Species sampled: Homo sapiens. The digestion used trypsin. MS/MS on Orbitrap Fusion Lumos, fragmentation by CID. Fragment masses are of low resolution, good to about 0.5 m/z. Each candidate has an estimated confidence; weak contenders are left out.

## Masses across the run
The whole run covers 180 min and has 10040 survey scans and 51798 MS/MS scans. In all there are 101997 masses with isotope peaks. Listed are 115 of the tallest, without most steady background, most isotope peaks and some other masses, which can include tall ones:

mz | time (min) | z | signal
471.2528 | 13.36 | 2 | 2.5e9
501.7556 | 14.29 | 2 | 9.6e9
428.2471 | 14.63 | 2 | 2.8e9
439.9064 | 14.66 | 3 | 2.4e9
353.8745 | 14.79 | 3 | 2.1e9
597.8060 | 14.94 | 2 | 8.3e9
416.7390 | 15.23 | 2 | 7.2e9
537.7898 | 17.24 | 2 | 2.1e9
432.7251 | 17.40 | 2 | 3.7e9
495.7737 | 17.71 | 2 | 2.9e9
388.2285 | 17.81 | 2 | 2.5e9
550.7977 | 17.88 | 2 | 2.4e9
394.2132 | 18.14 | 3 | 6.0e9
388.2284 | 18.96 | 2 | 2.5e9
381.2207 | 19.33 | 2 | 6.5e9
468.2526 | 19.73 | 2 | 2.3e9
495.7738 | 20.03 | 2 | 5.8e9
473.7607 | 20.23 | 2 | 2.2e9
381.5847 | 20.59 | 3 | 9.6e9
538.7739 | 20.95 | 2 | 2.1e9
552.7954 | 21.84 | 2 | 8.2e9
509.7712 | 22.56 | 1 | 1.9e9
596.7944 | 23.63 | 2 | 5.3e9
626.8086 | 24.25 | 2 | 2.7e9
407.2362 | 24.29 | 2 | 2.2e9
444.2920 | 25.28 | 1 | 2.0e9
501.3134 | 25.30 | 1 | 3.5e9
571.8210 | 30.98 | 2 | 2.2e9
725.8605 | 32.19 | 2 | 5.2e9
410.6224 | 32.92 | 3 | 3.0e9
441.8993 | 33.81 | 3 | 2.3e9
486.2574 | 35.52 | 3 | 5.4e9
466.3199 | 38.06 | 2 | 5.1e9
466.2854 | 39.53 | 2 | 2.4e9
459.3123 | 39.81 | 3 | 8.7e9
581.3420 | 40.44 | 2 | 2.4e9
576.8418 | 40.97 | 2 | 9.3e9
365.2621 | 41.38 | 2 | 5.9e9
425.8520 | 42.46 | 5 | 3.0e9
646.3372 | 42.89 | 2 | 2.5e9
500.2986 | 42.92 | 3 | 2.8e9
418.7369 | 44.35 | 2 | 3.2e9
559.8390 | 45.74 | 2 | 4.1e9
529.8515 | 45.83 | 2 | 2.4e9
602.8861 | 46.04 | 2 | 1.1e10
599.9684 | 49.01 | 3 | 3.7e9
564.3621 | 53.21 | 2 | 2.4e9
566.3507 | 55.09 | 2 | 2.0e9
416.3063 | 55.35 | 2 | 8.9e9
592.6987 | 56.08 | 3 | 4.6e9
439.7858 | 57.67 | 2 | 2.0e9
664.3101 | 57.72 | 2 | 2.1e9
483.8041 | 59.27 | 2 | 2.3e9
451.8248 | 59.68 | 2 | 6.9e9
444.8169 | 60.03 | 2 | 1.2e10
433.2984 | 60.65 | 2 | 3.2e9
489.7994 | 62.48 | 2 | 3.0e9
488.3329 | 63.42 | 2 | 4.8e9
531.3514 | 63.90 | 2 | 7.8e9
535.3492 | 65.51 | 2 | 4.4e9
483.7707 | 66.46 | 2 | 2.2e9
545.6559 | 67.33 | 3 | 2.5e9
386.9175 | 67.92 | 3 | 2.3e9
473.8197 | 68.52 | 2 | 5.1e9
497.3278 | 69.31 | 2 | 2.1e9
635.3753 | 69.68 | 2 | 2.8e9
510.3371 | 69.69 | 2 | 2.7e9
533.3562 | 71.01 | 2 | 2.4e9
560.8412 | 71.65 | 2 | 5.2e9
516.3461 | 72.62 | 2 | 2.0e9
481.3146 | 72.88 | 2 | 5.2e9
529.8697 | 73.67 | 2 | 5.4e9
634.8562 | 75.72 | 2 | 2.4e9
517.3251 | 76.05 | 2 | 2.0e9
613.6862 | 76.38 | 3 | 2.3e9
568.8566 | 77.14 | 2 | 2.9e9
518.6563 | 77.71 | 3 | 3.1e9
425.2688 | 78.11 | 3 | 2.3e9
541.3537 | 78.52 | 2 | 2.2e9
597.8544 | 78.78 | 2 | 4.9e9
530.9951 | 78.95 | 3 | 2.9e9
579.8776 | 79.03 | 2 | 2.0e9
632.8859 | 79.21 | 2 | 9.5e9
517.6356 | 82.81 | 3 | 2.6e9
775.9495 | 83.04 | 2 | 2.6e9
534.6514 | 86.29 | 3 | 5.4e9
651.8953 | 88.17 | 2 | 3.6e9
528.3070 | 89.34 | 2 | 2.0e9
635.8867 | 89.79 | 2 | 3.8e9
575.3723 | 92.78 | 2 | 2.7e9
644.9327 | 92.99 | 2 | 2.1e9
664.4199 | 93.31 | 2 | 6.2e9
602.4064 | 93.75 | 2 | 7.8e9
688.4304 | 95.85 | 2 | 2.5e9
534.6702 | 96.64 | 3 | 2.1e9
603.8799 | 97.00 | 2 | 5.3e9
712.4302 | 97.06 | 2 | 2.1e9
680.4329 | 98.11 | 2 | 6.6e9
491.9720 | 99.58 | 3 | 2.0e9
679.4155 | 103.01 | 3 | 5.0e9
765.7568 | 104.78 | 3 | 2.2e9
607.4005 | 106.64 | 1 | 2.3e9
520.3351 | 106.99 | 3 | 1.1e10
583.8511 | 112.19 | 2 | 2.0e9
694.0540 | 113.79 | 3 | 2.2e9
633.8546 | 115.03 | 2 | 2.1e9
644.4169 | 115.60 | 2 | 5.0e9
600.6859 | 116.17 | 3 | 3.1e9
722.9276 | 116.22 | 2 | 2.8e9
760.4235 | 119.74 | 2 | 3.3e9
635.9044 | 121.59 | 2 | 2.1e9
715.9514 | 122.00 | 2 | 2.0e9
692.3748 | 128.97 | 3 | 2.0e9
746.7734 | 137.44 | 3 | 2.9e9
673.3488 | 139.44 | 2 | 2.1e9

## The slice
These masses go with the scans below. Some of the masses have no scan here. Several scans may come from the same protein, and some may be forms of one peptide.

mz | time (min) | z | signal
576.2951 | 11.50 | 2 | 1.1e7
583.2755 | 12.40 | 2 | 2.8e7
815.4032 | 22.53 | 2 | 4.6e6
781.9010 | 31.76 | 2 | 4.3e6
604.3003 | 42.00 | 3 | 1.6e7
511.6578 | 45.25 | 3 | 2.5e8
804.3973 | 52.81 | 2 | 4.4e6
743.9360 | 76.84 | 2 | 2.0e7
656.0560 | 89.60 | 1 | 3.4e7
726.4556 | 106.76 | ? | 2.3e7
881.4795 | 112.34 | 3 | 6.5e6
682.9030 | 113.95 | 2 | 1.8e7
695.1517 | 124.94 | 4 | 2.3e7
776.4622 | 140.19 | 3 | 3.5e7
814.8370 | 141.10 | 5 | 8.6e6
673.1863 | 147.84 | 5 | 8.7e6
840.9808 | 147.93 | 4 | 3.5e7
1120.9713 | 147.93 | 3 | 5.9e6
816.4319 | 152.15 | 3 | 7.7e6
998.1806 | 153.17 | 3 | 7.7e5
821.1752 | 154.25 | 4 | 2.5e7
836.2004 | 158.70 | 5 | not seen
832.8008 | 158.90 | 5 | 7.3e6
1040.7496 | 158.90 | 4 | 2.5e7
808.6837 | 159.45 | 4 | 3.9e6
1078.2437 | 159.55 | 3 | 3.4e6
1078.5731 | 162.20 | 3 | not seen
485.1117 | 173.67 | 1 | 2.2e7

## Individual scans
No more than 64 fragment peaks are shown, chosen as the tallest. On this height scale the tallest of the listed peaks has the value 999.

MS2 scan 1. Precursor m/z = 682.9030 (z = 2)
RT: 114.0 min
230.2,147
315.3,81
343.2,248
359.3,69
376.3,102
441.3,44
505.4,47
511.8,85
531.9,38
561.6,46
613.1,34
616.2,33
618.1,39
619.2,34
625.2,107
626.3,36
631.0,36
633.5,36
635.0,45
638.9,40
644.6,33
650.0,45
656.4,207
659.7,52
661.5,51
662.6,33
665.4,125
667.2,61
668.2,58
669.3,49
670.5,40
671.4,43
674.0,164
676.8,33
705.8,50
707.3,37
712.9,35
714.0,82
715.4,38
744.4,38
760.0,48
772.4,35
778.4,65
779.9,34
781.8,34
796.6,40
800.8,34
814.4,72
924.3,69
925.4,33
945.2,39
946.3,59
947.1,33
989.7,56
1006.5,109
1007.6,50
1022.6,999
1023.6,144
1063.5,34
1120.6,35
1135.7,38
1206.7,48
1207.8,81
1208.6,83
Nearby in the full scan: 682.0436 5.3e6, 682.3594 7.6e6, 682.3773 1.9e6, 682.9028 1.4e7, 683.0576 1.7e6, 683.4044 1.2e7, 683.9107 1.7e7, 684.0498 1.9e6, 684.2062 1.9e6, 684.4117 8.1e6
ID: [TMT6plex]-LPFIC[Carbamidomethyl]EK[TMT6plex], probability 99%
Protein: Lymphocyte antigen 75 (LY75, O60449)
Assignments: 1022.6 is y6; 343.2 is b1; 674.0 is p-H2O^2; 1023.6 is y6 iso1; 665.4 is y3; 376.3 is y1; 511.8 is y6^2; 315.3 is a1; 359.3 is y1-NH3; 778.4 is y4; 989.7 is b6; 505.4 is y2

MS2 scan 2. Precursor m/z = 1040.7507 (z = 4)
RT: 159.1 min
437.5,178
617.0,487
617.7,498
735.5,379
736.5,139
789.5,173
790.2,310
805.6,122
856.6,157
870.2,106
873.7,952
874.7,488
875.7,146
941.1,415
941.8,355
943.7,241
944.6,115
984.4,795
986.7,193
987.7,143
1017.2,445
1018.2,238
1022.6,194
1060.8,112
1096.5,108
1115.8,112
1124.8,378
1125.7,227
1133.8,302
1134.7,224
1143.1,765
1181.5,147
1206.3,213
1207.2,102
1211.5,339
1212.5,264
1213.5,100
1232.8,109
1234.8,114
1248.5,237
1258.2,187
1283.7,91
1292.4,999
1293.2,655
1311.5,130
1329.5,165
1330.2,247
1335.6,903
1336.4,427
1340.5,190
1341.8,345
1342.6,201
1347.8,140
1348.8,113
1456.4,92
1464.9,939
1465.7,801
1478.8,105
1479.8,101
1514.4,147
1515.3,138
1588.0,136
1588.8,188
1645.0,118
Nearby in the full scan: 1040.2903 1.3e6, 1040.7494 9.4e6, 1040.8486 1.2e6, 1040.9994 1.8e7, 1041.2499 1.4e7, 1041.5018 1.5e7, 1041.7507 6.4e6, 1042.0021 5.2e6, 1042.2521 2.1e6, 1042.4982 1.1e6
ID: [TMT6plex]-C[Carbamidomethyl]TEDMTEDELREFFSQYGDVMDVFIPK[TMT6plex]PFR, probability 99%
Protein: TAR DNA-binding protein 43 (TARDBP, Q13148)
Assignments: 1292.4 is b19^2; 873.7 is y5; 1464.9 is b22^2; 874.7 is y5 iso1; 617.0 is y8^2; 1017.2 is b14^2; 941.1 is y21^3; 735.5 is b4; 1124.8 is b16^2; 1341.8 is b20^2; 1211.5 is b8; 1133.8 is y7; 1212.5 is b8 iso1; 943.7 is b13^2; 1134.7 is y7 iso1; 1206.3 is b17^2; 1022.6 is y23^3; 986.7 is y6; 1340.5 is b9; 437.5 is y5^2; 789.5 is y11^2; 1329.5 is b29^3; 856.6 is y5-NH3; 1514.4 is b23^2; 987.7 is y6 iso1; 1347.8 is y9; 736.5 is b4 iso1; 1588.0 is b24^2; 805.6 is b11^2; 1234.8 is b18^2; 1348.8 is y9 iso1; 1060.8 is b15^2; 1115.8 is y7-H2O or b16-H2O^2; 1232.8 is y8; 1096.5 is b7; 870.2 is b12^2; 1478.8 is y10; 1479.8 is y10 iso1

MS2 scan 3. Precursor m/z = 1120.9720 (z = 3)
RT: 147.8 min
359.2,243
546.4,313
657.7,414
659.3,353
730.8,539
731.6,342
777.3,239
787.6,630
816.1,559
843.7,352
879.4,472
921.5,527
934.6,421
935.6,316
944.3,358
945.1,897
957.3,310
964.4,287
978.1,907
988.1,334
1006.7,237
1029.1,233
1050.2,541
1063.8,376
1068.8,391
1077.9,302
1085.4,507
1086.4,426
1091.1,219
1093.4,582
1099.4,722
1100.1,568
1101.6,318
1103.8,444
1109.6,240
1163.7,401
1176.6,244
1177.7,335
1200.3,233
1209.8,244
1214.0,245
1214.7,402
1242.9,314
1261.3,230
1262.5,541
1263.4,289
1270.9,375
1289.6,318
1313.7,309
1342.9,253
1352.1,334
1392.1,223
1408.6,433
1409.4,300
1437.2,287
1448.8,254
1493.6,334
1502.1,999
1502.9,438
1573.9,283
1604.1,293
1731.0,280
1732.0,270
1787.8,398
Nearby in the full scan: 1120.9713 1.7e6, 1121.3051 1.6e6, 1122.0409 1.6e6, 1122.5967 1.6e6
ID: [TMT6plex]-EPPQLVLGLHFLGPNAGEVTQGFALGIK[TMT6plex], probability 99%
Protein: Thioredoxin reductase 2, mitochondrial (TXNRD2, Q9NNW7)
Assignments: 1502.1 is y27^2; 1099.4 is b19^2; 787.6 is b12^2; 1093.4 is y19^2; 816.1 is b13^2; 1050.2 is b18^2; 1262.5 is y10; 921.5 is b15^2; 1408.6 is b25^2; 934.6 is y7; 1163.7 is y9; 1787.8 is y16; 1063.8 is b8; 659.3 is y4; 1352.1 is b24^2; 1493.6 is b27^2; 935.6 is y7 iso1; 1242.9 is b22^2; 546.4 is y3; 957.3 is b16^2; 1313.7 is b10; 1263.4 is y10 iso1; 1437.2 is b26^2; 1573.9 is b12; 1731.0 is y15; 1732.0 is y15 iso1; 1448.8 is y12; 1342.9 is b24-H2O^2; 1214.0 is b21^2; 1176.6 is b9; 359.2 is b1; 777.3 is b5-NH3; 1006.7 is b7; 1392.1 is y11; 1091.1 is b19-NH3^2 or b19-H2O^2

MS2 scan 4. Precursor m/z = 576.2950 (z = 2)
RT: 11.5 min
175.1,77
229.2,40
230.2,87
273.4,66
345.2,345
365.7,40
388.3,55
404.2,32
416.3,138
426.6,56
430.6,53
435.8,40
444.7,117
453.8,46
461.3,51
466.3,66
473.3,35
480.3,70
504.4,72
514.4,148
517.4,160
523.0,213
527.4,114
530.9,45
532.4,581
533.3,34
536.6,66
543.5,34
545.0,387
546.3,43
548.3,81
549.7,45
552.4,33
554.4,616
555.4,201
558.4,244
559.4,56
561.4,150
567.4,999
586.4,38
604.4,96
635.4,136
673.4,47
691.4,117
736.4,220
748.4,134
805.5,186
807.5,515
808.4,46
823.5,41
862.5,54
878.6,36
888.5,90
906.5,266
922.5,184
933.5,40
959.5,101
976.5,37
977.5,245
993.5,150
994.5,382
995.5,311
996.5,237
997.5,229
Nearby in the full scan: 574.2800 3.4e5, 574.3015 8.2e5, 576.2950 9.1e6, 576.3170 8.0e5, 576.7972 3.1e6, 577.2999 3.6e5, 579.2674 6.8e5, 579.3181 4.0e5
ID: [TMT6plex]-DATSSGGTAR, probability 99%
Protein: Phosphatase and actin regulator 4 (PHACTR4, Q8IZ21)
Assignments: 567.4 is p-H2O^2; 807.5 is y9; 345.2 is b1; 906.5 is b8; 977.5 is b9; 736.4 is y8; 805.5 is b7; 517.4 is b3; 416.3 is b2; 635.4 is y7; 748.4 is b6; 691.4 is b5; 959.5 is b9-H2O; 604.4 is b4; 888.5 is b8-H2O; 548.3 is y6; 175.1 is y1; 388.3 is a2; 461.3 is y5; 673.4 is b5-H2O; 808.4 is y9 iso1; 229.2 is y2-NH3; 586.4 is b4-H2O; 878.6 is a8

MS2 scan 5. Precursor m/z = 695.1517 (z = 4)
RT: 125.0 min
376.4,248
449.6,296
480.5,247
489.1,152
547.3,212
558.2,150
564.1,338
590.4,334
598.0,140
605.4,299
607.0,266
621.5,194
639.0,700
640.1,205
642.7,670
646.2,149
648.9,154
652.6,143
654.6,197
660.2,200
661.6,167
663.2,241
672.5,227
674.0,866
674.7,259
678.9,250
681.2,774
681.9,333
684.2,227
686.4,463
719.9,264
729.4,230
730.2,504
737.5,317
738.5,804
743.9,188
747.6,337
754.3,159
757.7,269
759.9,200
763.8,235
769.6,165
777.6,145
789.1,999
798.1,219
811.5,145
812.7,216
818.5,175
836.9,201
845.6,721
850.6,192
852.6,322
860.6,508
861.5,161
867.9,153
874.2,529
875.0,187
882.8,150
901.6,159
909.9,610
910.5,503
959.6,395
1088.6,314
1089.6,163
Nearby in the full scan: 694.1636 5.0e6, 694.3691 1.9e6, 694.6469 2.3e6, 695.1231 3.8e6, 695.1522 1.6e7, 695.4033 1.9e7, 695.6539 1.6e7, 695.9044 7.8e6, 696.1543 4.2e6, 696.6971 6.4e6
ID: [TMT6plex]-ITESSLVEITEHK[TMT6plex]DFTLK[TMT6plex], probability 99%
Protein: Protein SCAF11 (SCAF11, Q99590)
Assignments: 789.1 is y9^2; 674.0 is y7^2; 738.5 is y8^2; 681.2 is b14^3; 845.6 is y10^2; 909.9 is y11^2; 860.6 is b6; 959.6 is y12^2 or b7; 564.1 is y10^3; 747.6 is b5; 590.4 is y3; 852.6 is y5; 737.5 is y4; 1088.6 is b8; 376.4 is y1; 729.4 is b5-H2O; 1089.6 is b8 iso1; 861.5 is b6 iso1

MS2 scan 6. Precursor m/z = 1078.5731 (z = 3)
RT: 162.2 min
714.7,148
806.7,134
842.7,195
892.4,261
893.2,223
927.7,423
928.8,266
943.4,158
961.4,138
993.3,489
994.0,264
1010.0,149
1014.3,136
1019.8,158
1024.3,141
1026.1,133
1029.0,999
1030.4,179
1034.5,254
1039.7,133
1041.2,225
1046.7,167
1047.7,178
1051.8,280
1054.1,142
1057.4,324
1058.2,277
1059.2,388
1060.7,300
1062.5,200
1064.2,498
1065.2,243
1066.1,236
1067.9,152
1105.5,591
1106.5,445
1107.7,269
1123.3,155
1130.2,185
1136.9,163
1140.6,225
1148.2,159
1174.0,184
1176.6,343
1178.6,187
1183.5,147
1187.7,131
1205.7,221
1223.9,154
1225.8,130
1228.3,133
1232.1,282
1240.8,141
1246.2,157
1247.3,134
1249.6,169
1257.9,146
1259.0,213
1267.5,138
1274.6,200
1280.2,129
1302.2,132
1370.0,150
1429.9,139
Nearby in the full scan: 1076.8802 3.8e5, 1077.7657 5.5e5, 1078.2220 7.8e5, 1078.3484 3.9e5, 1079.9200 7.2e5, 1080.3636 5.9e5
ID: [TMT6plex]-GVVISEEAATAAVQ[Deamidated]GAVAMAAPMAGLMEK[TMT6plex] picked at isotope +1, probability 65%; none of these, probability 35%
Protein: (E3-independent) E2 ubiquitin-conjugating enzyme (UBE2O, Q9C0C9), if the peptide is right
Assignments: 1029.0 is b20^2; 1105.5 is y8; 993.3 is b19^2; 1106.5 is y8 iso1; 927.7 is b18^2; 1176.6 is y9; 892.4 is b17^2; 1274.6 is y24^2; 1178.6 is b23^2; 943.4 is b7; 1024.3 is y19^2

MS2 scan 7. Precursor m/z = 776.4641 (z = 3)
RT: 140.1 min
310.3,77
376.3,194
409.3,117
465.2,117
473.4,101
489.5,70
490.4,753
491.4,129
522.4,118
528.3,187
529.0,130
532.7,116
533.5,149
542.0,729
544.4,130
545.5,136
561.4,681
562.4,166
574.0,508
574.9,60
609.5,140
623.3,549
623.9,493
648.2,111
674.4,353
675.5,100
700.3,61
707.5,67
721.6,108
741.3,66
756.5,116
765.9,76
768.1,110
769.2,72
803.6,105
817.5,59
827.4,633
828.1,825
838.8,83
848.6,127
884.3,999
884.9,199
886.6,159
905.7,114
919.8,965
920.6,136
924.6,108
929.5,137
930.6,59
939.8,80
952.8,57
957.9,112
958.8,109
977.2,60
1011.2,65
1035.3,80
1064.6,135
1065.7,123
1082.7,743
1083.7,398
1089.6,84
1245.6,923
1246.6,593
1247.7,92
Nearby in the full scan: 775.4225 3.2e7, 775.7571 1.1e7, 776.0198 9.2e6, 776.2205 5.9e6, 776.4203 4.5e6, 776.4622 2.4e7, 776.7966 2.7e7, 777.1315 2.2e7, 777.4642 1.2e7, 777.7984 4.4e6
ID: [TMT6plex]-VVTSEALC[Carbamidomethyl]GVPVLVLANK[TMT6plex], probability 99%
Protein: ADP-ribosylation factor-related protein 1 (ARFRP1, Q13795)
Assignments: 884.3 is b15^2; 919.8 is b16^2; 1245.6 is b10; 490.4 is y2; 1082.7 is y8; 542.0 is y8^2; 561.4 is y3; 827.4 is b14^2; 1246.6 is b10 iso1; 623.3 is b10^2; 574.0 is b9^2; 1083.7 is y8 iso1; 674.4 is y4; 376.3 is y1; 562.4 is y3 iso1; 886.6 is y6; 929.5 is b7; 545.5 is b8^2; 544.4 is y3-NH3; 491.4 is y2 iso1; 756.5 is y12^2 or y5-NH3; 721.6 is b12^2; 473.4 is y2-NH3; 675.5 is y4 iso1; 1089.6 is b8; 930.6 is b7 iso1

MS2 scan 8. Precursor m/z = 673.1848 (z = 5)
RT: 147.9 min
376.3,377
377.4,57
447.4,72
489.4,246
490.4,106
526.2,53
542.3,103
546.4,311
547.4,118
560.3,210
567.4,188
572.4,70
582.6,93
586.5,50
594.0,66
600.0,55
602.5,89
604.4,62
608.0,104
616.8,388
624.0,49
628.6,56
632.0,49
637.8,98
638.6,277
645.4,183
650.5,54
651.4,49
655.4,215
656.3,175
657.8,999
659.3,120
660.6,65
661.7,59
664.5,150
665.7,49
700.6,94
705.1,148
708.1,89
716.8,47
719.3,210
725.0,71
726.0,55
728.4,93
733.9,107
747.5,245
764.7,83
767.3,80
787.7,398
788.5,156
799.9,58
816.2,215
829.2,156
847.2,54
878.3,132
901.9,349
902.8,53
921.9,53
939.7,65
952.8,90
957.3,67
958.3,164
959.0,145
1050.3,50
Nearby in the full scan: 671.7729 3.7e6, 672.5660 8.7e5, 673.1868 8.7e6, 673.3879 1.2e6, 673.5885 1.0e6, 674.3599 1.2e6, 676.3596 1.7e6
ID: [TMT6plex]-EPPQLVLGLHFLGPNAGEVTQGFALGIK[TMT6plex] picked at isotope +1, probability 35%; [TMT6plex]-EPPQLVLGLHFLGPN[Deamidated]AGEVTQGFALGIK[TMT6plex], probability 25%; [TMT6plex]-EPPQ[Deamidated]LVLGLHFLGPNAGEVTQGFALGIK[TMT6plex], probability 15%; none of these, probability 25%
Protein: Thioredoxin reductase 2, mitochondrial (TXNRD2, Q9NNW7), if the peptide is right
Assignments under the best match: 657.8 is b10^2; 787.7 is b12^2; 376.3 is y1; 546.4 is y3; 489.4 is y2; 816.2 is b13^2; 659.3 is y4; 547.4 is y3 iso1; 490.4 is y2 iso1; 582.6 is y9^2; 725.0 is y12^2; 957.3 is b16^2; 377.4 is y1 iso1; 1050.3 is b18^2; 632.0 is y10^2

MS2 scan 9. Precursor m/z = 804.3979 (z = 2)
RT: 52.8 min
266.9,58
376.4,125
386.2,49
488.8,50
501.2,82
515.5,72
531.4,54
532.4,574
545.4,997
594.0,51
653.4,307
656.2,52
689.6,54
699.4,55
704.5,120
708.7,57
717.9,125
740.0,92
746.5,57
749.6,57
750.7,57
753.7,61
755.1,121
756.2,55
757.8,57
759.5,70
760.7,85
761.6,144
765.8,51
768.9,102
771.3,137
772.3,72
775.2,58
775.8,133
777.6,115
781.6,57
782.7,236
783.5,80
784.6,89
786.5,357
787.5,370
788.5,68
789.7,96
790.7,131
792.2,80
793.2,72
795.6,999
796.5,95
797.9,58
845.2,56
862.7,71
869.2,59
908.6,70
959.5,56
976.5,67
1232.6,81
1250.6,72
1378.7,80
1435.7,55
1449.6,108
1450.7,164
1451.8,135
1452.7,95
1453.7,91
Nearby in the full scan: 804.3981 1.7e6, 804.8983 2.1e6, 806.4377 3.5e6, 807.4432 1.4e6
ID: [Acetyl]-METDLNSQDRK[TMT6plex], probability 99%
Protein: Autophagy-related protein 13 (ATG13, O75143)
Assignments: 795.6 is p-H2O^2; 545.4 is y7^2; 532.4 is y2; 653.4 is y9^2; 775.8 is y4; 376.4 is y1; 717.9 is y10^2; 501.2 is b4-H2O; 1232.6 is b10; 515.5 is y2-NH3; 862.7 is y5; 976.5 is y6; 746.5 is b6; 959.5 is y6-NH3; 488.8 is y6^2; 386.2 is b3-H2O

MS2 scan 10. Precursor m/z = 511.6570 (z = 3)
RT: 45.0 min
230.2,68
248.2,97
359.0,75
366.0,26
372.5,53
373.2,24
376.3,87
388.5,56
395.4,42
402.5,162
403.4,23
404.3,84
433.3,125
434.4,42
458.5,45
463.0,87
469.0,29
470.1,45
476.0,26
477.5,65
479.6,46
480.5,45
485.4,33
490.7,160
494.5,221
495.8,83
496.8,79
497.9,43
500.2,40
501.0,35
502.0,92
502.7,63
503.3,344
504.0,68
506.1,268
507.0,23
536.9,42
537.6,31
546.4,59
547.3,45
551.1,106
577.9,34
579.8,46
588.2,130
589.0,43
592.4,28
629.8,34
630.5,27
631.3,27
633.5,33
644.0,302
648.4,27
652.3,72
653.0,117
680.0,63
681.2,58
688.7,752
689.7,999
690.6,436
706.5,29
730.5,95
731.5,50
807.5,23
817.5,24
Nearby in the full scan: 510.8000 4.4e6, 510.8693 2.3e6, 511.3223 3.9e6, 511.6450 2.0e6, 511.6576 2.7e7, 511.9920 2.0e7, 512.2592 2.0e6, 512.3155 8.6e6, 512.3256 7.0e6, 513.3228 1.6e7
ID: [TMT6plex]-EK[TMT6plex]SPSLGK[TMT6plex], probability 99%
Protein: Ribosomal L1 domain-containing protein 1 (RSL1D1, O76021)
Assignments: 688.7 is a2; 506.1 is p-H2O^3; 494.5 is b5^2; 402.5 is b3^2; 588.2 is y7^2; 433.3 is y2; 551.1 is b6^2; 730.5 is y5; 376.3 is y1; 546.4 is y3; 731.5 is y5 iso1; 434.4 is y2 iso1; 633.5 is y4; 817.5 is y6

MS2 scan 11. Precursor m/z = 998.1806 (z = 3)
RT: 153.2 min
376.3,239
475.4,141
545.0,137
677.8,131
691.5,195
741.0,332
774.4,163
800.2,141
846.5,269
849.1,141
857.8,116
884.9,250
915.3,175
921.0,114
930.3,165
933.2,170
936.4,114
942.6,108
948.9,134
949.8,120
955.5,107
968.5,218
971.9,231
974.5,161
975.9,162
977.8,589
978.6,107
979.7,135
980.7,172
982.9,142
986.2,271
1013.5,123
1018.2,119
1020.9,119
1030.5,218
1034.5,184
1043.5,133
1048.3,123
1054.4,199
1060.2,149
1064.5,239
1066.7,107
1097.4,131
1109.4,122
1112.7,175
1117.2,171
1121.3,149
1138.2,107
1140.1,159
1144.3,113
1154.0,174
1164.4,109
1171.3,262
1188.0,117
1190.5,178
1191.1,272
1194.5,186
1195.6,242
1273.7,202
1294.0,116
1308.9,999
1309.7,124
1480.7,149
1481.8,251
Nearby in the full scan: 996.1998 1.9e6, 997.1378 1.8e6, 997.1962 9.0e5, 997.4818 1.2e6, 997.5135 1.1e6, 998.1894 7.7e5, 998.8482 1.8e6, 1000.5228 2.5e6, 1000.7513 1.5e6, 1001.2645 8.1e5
ID: [TMT6plex]-MFPTQGFTEIVFC[Carbamidomethyl]AVTSNEQVK[TMT6plex] picked at isotope +1, probability 80%; [TMT6plex]-MFPTQ[Deamidated]GFTEIVFC[Carbamidomethyl]AVTSNEQVK[TMT6plex], probability 10%
A deamidated peptide is hard to tell from a heavier isotope of the unmodified one.
Protein: Histone acetyltransferase KAT2A (KAT2A, Q92830)
Assignments under the best match: 1308.9 is b21^2; 977.8 is y15^2; 741.0 is b11^2; 846.5 is y5; 376.3 is y1; 1034.5 is y7; 930.3 is b14^2; 1480.7 is b11; 475.4 is y2; 979.7 is b15^2

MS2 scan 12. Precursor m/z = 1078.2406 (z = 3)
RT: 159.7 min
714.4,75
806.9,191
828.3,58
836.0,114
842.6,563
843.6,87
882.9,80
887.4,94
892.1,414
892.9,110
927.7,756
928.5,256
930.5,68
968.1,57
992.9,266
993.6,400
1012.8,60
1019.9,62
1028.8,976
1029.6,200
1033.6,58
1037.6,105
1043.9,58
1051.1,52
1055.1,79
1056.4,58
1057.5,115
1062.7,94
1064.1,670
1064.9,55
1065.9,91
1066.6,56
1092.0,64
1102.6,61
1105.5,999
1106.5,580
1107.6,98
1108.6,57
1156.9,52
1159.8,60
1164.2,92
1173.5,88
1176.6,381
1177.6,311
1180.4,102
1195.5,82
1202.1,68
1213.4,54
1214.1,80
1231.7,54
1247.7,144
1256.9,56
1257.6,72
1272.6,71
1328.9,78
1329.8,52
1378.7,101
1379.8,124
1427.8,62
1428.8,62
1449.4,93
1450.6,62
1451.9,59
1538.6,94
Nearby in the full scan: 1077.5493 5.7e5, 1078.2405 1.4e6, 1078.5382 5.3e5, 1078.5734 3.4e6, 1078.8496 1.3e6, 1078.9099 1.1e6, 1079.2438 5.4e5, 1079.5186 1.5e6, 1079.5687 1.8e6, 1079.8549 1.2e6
ID: [TMT6plex]-GVVISEEAATAAVQGAVAMAAPMAGLMEK[TMT6plex] picked at isotope +1, probability 90%
Protein: (E3-independent) E2 ubiquitin-conjugating enzyme (UBE2O, Q9C0C9)
Assignments: 1105.5 is y8; 1028.8 is b20^2; 927.7 is b18^2; 1064.1 is b21^2; 1106.5 is y8 iso1; 842.6 is b16^2; 892.1 is b17^2; 1176.6 is y9; 1177.6 is y9 iso1; 992.9 is b19^2; 806.9 is b15^2; 1247.7 is y10; 1378.7 is y11; 1214.1 is b24^2; 882.9 is b17-H2O^2; 1055.1 is b21-H2O^2; 1257.6 is b11; 1428.8 is b28^2; 1427.8 is b13

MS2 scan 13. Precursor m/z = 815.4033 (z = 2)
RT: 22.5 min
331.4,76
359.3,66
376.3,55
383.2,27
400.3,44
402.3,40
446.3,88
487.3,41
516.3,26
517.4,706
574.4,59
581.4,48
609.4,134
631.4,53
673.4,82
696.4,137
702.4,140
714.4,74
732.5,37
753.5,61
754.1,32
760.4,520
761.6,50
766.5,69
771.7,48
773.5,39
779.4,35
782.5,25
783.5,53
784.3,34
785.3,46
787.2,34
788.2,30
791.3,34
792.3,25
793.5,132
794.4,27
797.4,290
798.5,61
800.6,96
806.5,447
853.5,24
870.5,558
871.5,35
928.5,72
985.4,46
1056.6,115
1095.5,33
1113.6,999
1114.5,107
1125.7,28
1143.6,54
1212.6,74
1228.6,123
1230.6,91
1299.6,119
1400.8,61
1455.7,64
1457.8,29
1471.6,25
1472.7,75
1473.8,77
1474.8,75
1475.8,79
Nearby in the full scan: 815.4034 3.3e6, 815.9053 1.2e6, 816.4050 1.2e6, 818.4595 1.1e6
ID: [TMT6plex]-TADGGEPAGASSPAGR, probability 99%
Protein: Isoform 5 of Regulator of G-protein signaling 20 (RGS20, O76081-6)
Assignments: 1113.6 is y13; 517.4 is b3; 870.5 is y10; 760.4 is b6; 806.5 is p-H2O^2; 702.4 is y8; 1228.6 is y14; 1299.6 is y15; 1056.6 is y12 or b10; 1114.5 is y13 iso1; 1230.6 is b12; 331.4 is b1; 1212.6 is b12-H2O; 928.5 is b8; 1455.7 is b15; 1143.6 is b11; 631.4 is b5; 985.4 is b9; 400.3 is y4; 487.3 is y5; 402.3 is b2; 773.5 is y9; 732.5 is a6; 871.5 is y10 iso1; 1095.5 is y13-H2O; 1125.7 is b11-H2O; 383.2 is y4-NH3; 853.5 is y10-NH3

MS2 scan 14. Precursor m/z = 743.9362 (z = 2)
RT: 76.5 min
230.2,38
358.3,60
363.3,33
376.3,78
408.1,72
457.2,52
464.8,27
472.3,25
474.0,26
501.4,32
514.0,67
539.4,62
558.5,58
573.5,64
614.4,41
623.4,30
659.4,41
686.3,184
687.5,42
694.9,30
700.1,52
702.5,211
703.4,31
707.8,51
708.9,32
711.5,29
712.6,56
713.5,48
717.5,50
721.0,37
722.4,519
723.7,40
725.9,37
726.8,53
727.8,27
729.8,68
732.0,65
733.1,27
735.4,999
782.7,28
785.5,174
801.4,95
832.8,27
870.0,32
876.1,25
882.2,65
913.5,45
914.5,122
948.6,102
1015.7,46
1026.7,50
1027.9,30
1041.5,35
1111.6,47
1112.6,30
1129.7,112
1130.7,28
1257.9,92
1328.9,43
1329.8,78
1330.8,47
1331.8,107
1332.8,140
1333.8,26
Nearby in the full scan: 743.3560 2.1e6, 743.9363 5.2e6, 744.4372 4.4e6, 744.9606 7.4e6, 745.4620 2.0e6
ID: [TMT6plex]-QNTLVYYK[TMT6plex], probability 99%
Protein: Pleckstrin-2 (PLEK2, Q9NYT0)
Assignments: 702.5 is y3; 686.3 is b4; 785.5 is b5; 914.5 is y5; 1129.7 is y7; 948.6 is b6; 801.4 is y4; 376.3 is y1; 573.5 is b3; 539.4 is y2; 1015.7 is y6; 687.5 is b4 iso1; 703.4 is y3 iso1; 1130.7 is y7 iso1; 472.3 is b2

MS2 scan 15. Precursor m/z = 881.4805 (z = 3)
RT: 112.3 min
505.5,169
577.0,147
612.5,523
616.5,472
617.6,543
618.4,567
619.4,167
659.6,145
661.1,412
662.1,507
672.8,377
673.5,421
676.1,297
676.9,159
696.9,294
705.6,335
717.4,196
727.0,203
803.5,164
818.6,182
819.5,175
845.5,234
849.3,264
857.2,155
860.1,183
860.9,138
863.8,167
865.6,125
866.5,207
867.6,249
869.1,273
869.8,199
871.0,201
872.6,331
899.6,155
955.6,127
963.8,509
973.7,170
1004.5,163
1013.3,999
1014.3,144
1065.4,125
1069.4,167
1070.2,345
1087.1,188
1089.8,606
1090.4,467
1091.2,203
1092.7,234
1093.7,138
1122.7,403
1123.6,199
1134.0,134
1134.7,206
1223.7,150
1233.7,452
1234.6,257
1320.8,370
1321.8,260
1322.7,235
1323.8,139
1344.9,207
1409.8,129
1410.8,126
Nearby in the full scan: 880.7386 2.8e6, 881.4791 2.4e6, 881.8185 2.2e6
ID: [TMT6plex]-LGHVVMGNN[Deamidated]AVSPYQQVIEK[TMT6plex], probability 60%; [TMT6plex]-LGHVVMGN[Deamidated]NAVSPYQQVIEK[TMT6plex], probability 35%
Localization is not certain.
Protein: Eukaryotic translation initiation factor 3 subunit E (EIF3E, P60228)
Assignments under the best match: 1013.3 is b17^2; 618.4 is y3; 617.6 is y8^2; 612.5 is b10^2; 963.8 is b16^2; 662.1 is b11^2; 1233.7 is y8; 661.1 is y9^2; 1320.8 is y9; 705.6 is b12^2; 1321.8 is y9 iso1; 1234.6 is y8 iso1; 845.5 is y5; 866.5 is b6; 717.4 is y4; 973.7 is y6; 505.5 is y2; 619.4 is y3 iso1; 803.5 is y12^2; 899.6 is b15^2; 1223.7 is b10; 577.0 is b9^2; 860.9 is y13^2; 1134.0 is b19^2; 1409.8 is b12; 955.6 is y6-H2O; 1410.8 is b12 iso1

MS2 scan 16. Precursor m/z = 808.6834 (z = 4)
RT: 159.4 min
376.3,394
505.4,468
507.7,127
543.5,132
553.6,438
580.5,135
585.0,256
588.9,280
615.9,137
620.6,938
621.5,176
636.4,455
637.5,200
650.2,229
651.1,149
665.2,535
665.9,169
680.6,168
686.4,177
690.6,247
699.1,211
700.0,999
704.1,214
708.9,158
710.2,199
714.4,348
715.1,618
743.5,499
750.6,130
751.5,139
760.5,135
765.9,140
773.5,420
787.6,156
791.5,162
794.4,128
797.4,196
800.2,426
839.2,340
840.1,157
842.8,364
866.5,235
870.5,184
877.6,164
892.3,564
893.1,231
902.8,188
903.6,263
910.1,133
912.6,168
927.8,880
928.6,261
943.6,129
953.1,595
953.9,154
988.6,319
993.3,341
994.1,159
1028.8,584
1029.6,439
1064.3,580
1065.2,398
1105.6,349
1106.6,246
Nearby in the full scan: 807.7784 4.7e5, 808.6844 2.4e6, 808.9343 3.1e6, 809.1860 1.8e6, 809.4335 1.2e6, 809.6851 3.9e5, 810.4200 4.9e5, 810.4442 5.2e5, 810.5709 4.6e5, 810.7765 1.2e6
ID: [TMT6plex]-GVVISEEAATAAVQGAVAMAAPMAGLMEK[TMT6plex], probability 90%
Protein: (E3-independent) E2 ubiquitin-conjugating enzyme (UBE2O, Q9C0C9)
Assignments: 927.8 is b18^2; 1028.8 is b20^2; 1064.3 is b21^2; 892.3 is b17^2; 505.4 is y2; 636.4 is y3; 376.3 is y1; 842.8 is b16^2; 1105.6 is y8; 993.3 is b19^2; 839.2 is y15^2; 588.9 is y9^2; 1106.6 is y8 iso1; 637.5 is y3 iso1; 877.6 is y6; 580.5 is b4-H2O; 943.6 is b7

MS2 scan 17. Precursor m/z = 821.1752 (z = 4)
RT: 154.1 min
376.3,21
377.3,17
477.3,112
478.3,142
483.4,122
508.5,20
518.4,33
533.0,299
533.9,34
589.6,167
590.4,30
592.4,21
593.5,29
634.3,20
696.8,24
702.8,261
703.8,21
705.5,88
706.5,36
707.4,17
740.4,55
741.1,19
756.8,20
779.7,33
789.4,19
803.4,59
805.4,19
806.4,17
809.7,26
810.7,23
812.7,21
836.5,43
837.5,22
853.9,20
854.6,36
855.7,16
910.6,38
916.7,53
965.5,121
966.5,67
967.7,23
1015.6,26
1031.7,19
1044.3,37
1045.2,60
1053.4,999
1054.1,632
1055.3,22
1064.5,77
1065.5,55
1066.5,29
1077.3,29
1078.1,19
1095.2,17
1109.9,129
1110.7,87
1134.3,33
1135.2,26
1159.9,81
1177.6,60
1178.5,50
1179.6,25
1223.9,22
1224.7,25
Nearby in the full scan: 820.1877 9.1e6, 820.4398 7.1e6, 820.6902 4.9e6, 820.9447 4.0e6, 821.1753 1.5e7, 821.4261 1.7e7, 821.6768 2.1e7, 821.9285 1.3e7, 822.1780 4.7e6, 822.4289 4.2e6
ID: [TMT6plex]-AFADAMEVIPSTLAENAGLNPISTVTELR plus a sodium ion in place of a proton (+21.982 Da), site not determined, probability 40%; none of these, probability 60%
Protein: T-complex protein 1 subunit delta (CCT4, P50991), if the peptide is right
Assignments: 1053.4 is y20^2; 533.0 is b8^2; 589.6 is b9^2; 1109.9 is y21^2; 483.4 is b7^2; 965.5 is b7; 705.5 is b5; 1064.5 is b8; 966.5 is b7 iso1; 1177.6 is b9; 1065.5 is b8 iso1; 1178.5 is b9 iso1; 836.5 is b6; 910.6 is y17^2; 706.5 is b5 iso1; 518.4 is y4; 1015.6 is y9; 1224.7 is y11-H2O; 1223.9 is y23^2; 837.5 is b6 iso1; 634.3 is b4

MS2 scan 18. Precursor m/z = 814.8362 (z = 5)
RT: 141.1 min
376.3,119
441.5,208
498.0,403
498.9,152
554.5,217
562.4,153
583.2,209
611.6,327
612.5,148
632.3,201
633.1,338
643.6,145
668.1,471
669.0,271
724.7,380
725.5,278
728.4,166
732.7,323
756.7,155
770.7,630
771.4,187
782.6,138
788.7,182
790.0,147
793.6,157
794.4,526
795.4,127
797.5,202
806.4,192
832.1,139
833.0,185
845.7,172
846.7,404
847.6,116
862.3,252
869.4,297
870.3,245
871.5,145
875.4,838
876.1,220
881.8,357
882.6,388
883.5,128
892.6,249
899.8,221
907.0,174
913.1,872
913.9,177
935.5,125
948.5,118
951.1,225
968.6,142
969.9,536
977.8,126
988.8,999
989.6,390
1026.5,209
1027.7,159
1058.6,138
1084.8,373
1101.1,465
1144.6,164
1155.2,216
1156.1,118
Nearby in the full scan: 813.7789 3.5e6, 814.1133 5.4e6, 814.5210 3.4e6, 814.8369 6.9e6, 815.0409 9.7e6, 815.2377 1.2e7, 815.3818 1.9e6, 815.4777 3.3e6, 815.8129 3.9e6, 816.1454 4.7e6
ID: no peptide assigned

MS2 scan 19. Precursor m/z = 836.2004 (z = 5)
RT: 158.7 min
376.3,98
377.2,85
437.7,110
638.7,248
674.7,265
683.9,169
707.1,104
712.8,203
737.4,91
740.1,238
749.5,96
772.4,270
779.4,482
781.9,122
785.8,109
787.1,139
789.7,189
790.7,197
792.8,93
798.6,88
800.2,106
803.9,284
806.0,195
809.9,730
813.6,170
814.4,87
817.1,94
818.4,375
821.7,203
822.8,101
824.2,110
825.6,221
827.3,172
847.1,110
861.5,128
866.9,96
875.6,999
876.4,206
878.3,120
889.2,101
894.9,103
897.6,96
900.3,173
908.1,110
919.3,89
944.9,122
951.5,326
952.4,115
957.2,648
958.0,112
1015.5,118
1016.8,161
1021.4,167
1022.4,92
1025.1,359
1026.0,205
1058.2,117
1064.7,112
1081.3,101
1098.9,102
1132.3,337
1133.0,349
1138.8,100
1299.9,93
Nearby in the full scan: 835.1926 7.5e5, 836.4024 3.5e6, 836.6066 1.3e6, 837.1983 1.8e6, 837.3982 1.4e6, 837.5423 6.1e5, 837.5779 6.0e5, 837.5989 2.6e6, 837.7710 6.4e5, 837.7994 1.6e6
ID: [TMT6plex]-C[Carbamidomethyl]TEDM[Oxidation]TEDELREFFSQYGDVMDVFIPK[TMT6plex]PFR picked at isotope +1, probability 70%; none of these, probability 30%
Protein: TAR DNA-binding protein 43 (TARDBP, Q13148), if the peptide is right
Assignments: 875.6 is y13^2; 957.2 is y14^2; 1025.1 is b14^2; 1132.3 is b16^2; 951.5 is b13^2; 740.1 is y10^2; 789.7 is y11^2; 813.6 is b11^2; 1021.4 is y15^2; 1064.7 is y16^2; 847.1 is y12^2; 1299.9 is b19^2

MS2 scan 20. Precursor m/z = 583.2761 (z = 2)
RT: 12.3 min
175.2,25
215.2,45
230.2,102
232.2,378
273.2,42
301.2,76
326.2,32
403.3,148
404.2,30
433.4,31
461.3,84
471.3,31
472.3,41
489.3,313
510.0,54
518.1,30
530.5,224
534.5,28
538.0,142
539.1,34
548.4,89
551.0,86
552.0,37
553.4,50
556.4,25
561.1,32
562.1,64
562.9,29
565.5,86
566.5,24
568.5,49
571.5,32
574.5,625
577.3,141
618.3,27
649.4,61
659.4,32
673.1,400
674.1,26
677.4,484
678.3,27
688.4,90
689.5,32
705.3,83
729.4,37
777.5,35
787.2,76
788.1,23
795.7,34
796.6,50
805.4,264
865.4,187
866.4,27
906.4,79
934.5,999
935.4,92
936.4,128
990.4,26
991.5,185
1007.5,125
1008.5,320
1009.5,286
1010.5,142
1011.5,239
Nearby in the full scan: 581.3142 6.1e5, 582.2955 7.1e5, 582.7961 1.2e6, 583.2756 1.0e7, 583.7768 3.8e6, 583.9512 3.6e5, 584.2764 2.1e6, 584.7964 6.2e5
ID: [TMT6plex]-AC[Carbamidomethyl]SEQEGR, probability 99%
Protein: Syntaxin-16 (STX16, O14662)
Assignments: 934.5 is b6; 574.5 is p-H2O^2; 677.4 is b4; 232.2 is y2; 489.3 is y4; 805.4 is b5; 865.4 is y7; 991.5 is b7; 935.4 is b6 iso1; 548.4 is b3; 461.3 is b2; 705.3 is y6; 906.4 is a6; 301.2 is b1; 649.4 is a4; 215.2 is y2-NH3; 273.2 is a1; 472.3 is y4-NH3; 777.5 is a5; 659.4 is b4-H2O; 471.3 is y4-H2O; 678.3 is b4 iso1; 618.3 is y5; 866.4 is y7 iso1; 175.2 is y1

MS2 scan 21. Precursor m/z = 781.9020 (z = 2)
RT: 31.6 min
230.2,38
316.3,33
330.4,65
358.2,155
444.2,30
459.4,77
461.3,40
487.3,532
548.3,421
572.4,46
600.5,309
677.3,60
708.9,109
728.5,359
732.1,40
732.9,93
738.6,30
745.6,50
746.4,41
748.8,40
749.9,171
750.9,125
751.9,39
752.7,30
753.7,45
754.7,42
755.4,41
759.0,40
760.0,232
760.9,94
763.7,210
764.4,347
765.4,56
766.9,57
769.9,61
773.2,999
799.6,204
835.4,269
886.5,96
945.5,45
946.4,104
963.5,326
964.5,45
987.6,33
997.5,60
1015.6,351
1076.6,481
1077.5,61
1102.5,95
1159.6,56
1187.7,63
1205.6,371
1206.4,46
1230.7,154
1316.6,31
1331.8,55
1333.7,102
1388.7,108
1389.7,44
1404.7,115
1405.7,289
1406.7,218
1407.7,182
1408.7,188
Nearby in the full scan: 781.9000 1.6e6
ID: [TMT6plex]-QEIQASESGATGR, probability 99%
Protein: Spindle and centriole-associated protein 1 (SPICE1, Q8N0Z3)
Assignments: 773.2 is p-H2O^2; 487.3 is b2; 1076.6 is y11; 548.3 is y6; 1205.6 is y12; 728.5 is b4; 1015.6 is b7; 764.4 is y8; 963.5 is y10; 600.5 is b3; 835.4 is y9; 799.6 is b5; 358.2 is b1; 1230.7 is b10; 1388.7 is b12; 946.4 is y10-NH3; 886.5 is b6; 1102.5 is b8; 459.4 is a2; 1187.7 is y12-H2O; 1077.5 is y11 iso1; 677.3 is y7; 997.5 is b7-H2O; 765.4 is y8 iso1; 1159.6 is b9; 1331.8 is b11; 572.4 is a3; 945.5 is y10-H2O; 964.5 is y10 iso1; 1389.7 is b12 iso1; 461.3 is y5; 987.6 is a7; 316.3 is y3-NH3; 444.2 is y5-NH3

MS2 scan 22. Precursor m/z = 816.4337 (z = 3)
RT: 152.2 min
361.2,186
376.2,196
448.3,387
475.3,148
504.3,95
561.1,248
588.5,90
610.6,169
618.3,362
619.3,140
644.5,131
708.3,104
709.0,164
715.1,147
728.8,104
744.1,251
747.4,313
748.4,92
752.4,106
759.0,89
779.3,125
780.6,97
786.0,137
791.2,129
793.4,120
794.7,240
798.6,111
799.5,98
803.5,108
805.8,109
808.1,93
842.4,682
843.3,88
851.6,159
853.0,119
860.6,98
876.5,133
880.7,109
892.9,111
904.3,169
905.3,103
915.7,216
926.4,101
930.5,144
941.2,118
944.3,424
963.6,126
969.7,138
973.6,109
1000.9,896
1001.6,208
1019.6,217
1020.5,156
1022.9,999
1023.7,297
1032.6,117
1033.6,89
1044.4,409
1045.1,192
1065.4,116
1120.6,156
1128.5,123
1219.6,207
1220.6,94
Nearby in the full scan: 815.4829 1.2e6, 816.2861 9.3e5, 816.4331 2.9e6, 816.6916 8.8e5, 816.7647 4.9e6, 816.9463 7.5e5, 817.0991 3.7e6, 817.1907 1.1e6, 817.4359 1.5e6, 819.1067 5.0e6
ID: [TMT6plex]-SMPVFLDPADIATLEGISWR, probability 99%
Protein: FHF complex subunit HOOK-interacting protein 2B (FHIP2B, Q86V87)
Assignments: 1000.9 is y18^2 or b17^2; 944.3 is b16^2; 1044.4 is b18^2; 448.3 is y3 or b2; 618.3 is y5; 747.4 is y6; 744.1 is b12^2; 1019.6 is b7; 915.7 is b15^2; 1001.6 is b7-H2O; 361.2 is y2; 1020.5 is b7 iso1; 715.1 is y13^2; 619.3 is y5 iso1; 644.5 is b4; 1032.6 is y9; 708.3 is b11^2; 860.6 is y7; 748.4 is y6 iso1; 1033.6 is y9 iso1

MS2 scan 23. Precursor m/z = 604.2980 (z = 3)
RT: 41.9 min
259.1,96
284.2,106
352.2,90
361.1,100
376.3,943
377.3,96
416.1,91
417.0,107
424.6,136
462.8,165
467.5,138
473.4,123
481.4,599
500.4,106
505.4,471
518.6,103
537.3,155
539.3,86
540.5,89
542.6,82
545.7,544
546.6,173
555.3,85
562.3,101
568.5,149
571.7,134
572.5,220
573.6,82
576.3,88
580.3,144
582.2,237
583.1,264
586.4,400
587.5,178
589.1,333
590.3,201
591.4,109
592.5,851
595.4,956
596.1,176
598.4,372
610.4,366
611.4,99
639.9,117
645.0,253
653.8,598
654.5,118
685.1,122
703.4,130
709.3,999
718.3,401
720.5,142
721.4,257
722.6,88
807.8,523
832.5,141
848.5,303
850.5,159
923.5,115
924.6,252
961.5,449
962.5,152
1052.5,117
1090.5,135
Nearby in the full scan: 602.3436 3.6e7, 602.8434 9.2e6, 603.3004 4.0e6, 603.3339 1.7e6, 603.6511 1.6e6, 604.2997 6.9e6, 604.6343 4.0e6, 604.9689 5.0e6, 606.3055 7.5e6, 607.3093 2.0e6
ID: [TMT6plex]-SC[Carbamidomethyl]NEQIEESEK[TMT6plex], probability 99%
Protein: Protein SCAF11 (SCAF11, Q99590)
Assignments: 709.3 is b10-H2O^2; 376.3 is y1; 592.5 is y3; 481.4 is b6^2; 653.8 is b9^2; 545.7 is b7^2; 505.4 is y2; 961.5 is b6; 718.3 is b10^2; 598.4 is p-H2O^3; 610.4 is b8^2; 848.5 is b5; 721.4 is y4; 645.0 is b9-H2O^2; 850.5 is y5; 962.5 is b6 iso1; 720.5 is b4; 1090.5 is b7; 703.4 is b4-NH3 or y4-H2O; 377.3 is y1 iso1

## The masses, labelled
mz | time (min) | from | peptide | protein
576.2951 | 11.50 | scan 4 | [TMT6plex]-DATSSGGTAR | PHACTR4
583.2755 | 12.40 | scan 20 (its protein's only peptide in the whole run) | [TMT6plex]-AC[Carbamidomethyl]SEQEGR | STX16 (rests on one peptide)
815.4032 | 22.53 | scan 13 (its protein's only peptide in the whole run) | [TMT6plex]-TADGGEPAGASSPAGR | RGS20 (rests on one peptide)
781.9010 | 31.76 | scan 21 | [TMT6plex]-QEIQASESGATGR | SPICE1
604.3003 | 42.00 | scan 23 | [TMT6plex]-SC[Carbamidomethyl]NEQIEESEK[TMT6plex] | SCAF11
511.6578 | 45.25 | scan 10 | [TMT6plex]-EK[TMT6plex]SPSLGK[TMT6plex] | RSL1D1
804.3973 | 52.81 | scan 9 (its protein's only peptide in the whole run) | [Acetyl]-METDLNSQDRK[TMT6plex] | ATG13 (rests on one peptide)
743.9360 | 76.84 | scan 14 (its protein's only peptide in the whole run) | [TMT6plex]-QNTLVYYK[TMT6plex] | PLEK2 (rests on one peptide)
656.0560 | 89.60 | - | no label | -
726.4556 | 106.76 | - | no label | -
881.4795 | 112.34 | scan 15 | [TMT6plex]-LGHVVMGNN[Deamidated]AVSPYQQVIEK[TMT6plex] (site uncertain) | EIF3E
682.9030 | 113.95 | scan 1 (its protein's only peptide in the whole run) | [TMT6plex]-LPFIC[Carbamidomethyl]EK[TMT6plex] | LY75 (rests on one peptide)
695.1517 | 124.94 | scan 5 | [TMT6plex]-ITESSLVEITEHK[TMT6plex]DFTLK[TMT6plex] | SCAF11
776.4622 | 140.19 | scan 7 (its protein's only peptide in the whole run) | [TMT6plex]-VVTSEALC[Carbamidomethyl]GVPVLVLANK[TMT6plex] | ARFRP1 (rests on one peptide)
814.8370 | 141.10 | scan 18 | no label | -
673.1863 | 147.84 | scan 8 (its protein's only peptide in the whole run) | [TMT6plex]-EPPQLVLGLHFLGPNAGEVTQGFALGIK[TMT6plex] picked at isotope +1 (only a guess) | TXNRD2, if the peptide is right (rests on one peptide)
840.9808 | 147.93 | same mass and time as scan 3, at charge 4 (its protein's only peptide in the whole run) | [TMT6plex]-EPPQLVLGLHFLGPNAGEVTQGFALGIK[TMT6plex] | TXNRD2 (rests on one peptide)
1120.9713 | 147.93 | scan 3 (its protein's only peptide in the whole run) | [TMT6plex]-EPPQLVLGLHFLGPNAGEVTQGFALGIK[TMT6plex] | TXNRD2 (rests on one peptide)
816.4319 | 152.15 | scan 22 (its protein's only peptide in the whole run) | [TMT6plex]-SMPVFLDPADIATLEGISWR | FHIP2B (rests on one peptide)
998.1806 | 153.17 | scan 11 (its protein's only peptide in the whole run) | [TMT6plex]-MFPTQGFTEIVFC[Carbamidomethyl]AVTSNEQVK[TMT6plex] picked at isotope +1 (uncertain) | KAT2A (rests on one peptide)
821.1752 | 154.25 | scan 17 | [TMT6plex]-AFADAMEVIPSTLAENAGLNPISTVTELR, carrying a sodium ion in place of a proton (+21.982 Da) at an undetermined site (only a guess) | CCT4, if the peptide is right
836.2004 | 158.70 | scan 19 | [TMT6plex]-C[Carbamidomethyl]TEDM[Oxidation]TEDELREFFSQYGDVMDVFIPK[TMT6plex]PFR picked at isotope +1 (uncertain) | TARDBP, if the peptide is right
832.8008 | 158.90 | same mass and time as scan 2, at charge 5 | [TMT6plex]-C[Carbamidomethyl]TEDMTEDELREFFSQYGDVMDVFIPK[TMT6plex]PFR | TARDBP
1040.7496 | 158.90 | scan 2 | [TMT6plex]-C[Carbamidomethyl]TEDMTEDELREFFSQYGDVMDVFIPK[TMT6plex]PFR | TARDBP
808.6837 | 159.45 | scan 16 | [TMT6plex]-GVVISEEAATAAVQGAVAMAAPMAGLMEK[TMT6plex] | UBE2O
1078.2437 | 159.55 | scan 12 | [TMT6plex]-GVVISEEAATAAVQGAVAMAAPMAGLMEK[TMT6plex] picked at isotope +1 | UBE2O
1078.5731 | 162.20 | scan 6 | [TMT6plex]-GVVISEEAATAAVQ[Deamidated]GAVAMAAPMAGLMEK[TMT6plex] picked at isotope +1 (uncertain) | UBE2O, if the peptide is right
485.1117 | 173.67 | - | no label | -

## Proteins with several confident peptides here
- Scans 5 and 23: 2 peptides of Protein SCAF11 (SCAF11, Q99590). These scans cover residues 449-459 and 584-601 of its 1463 residues.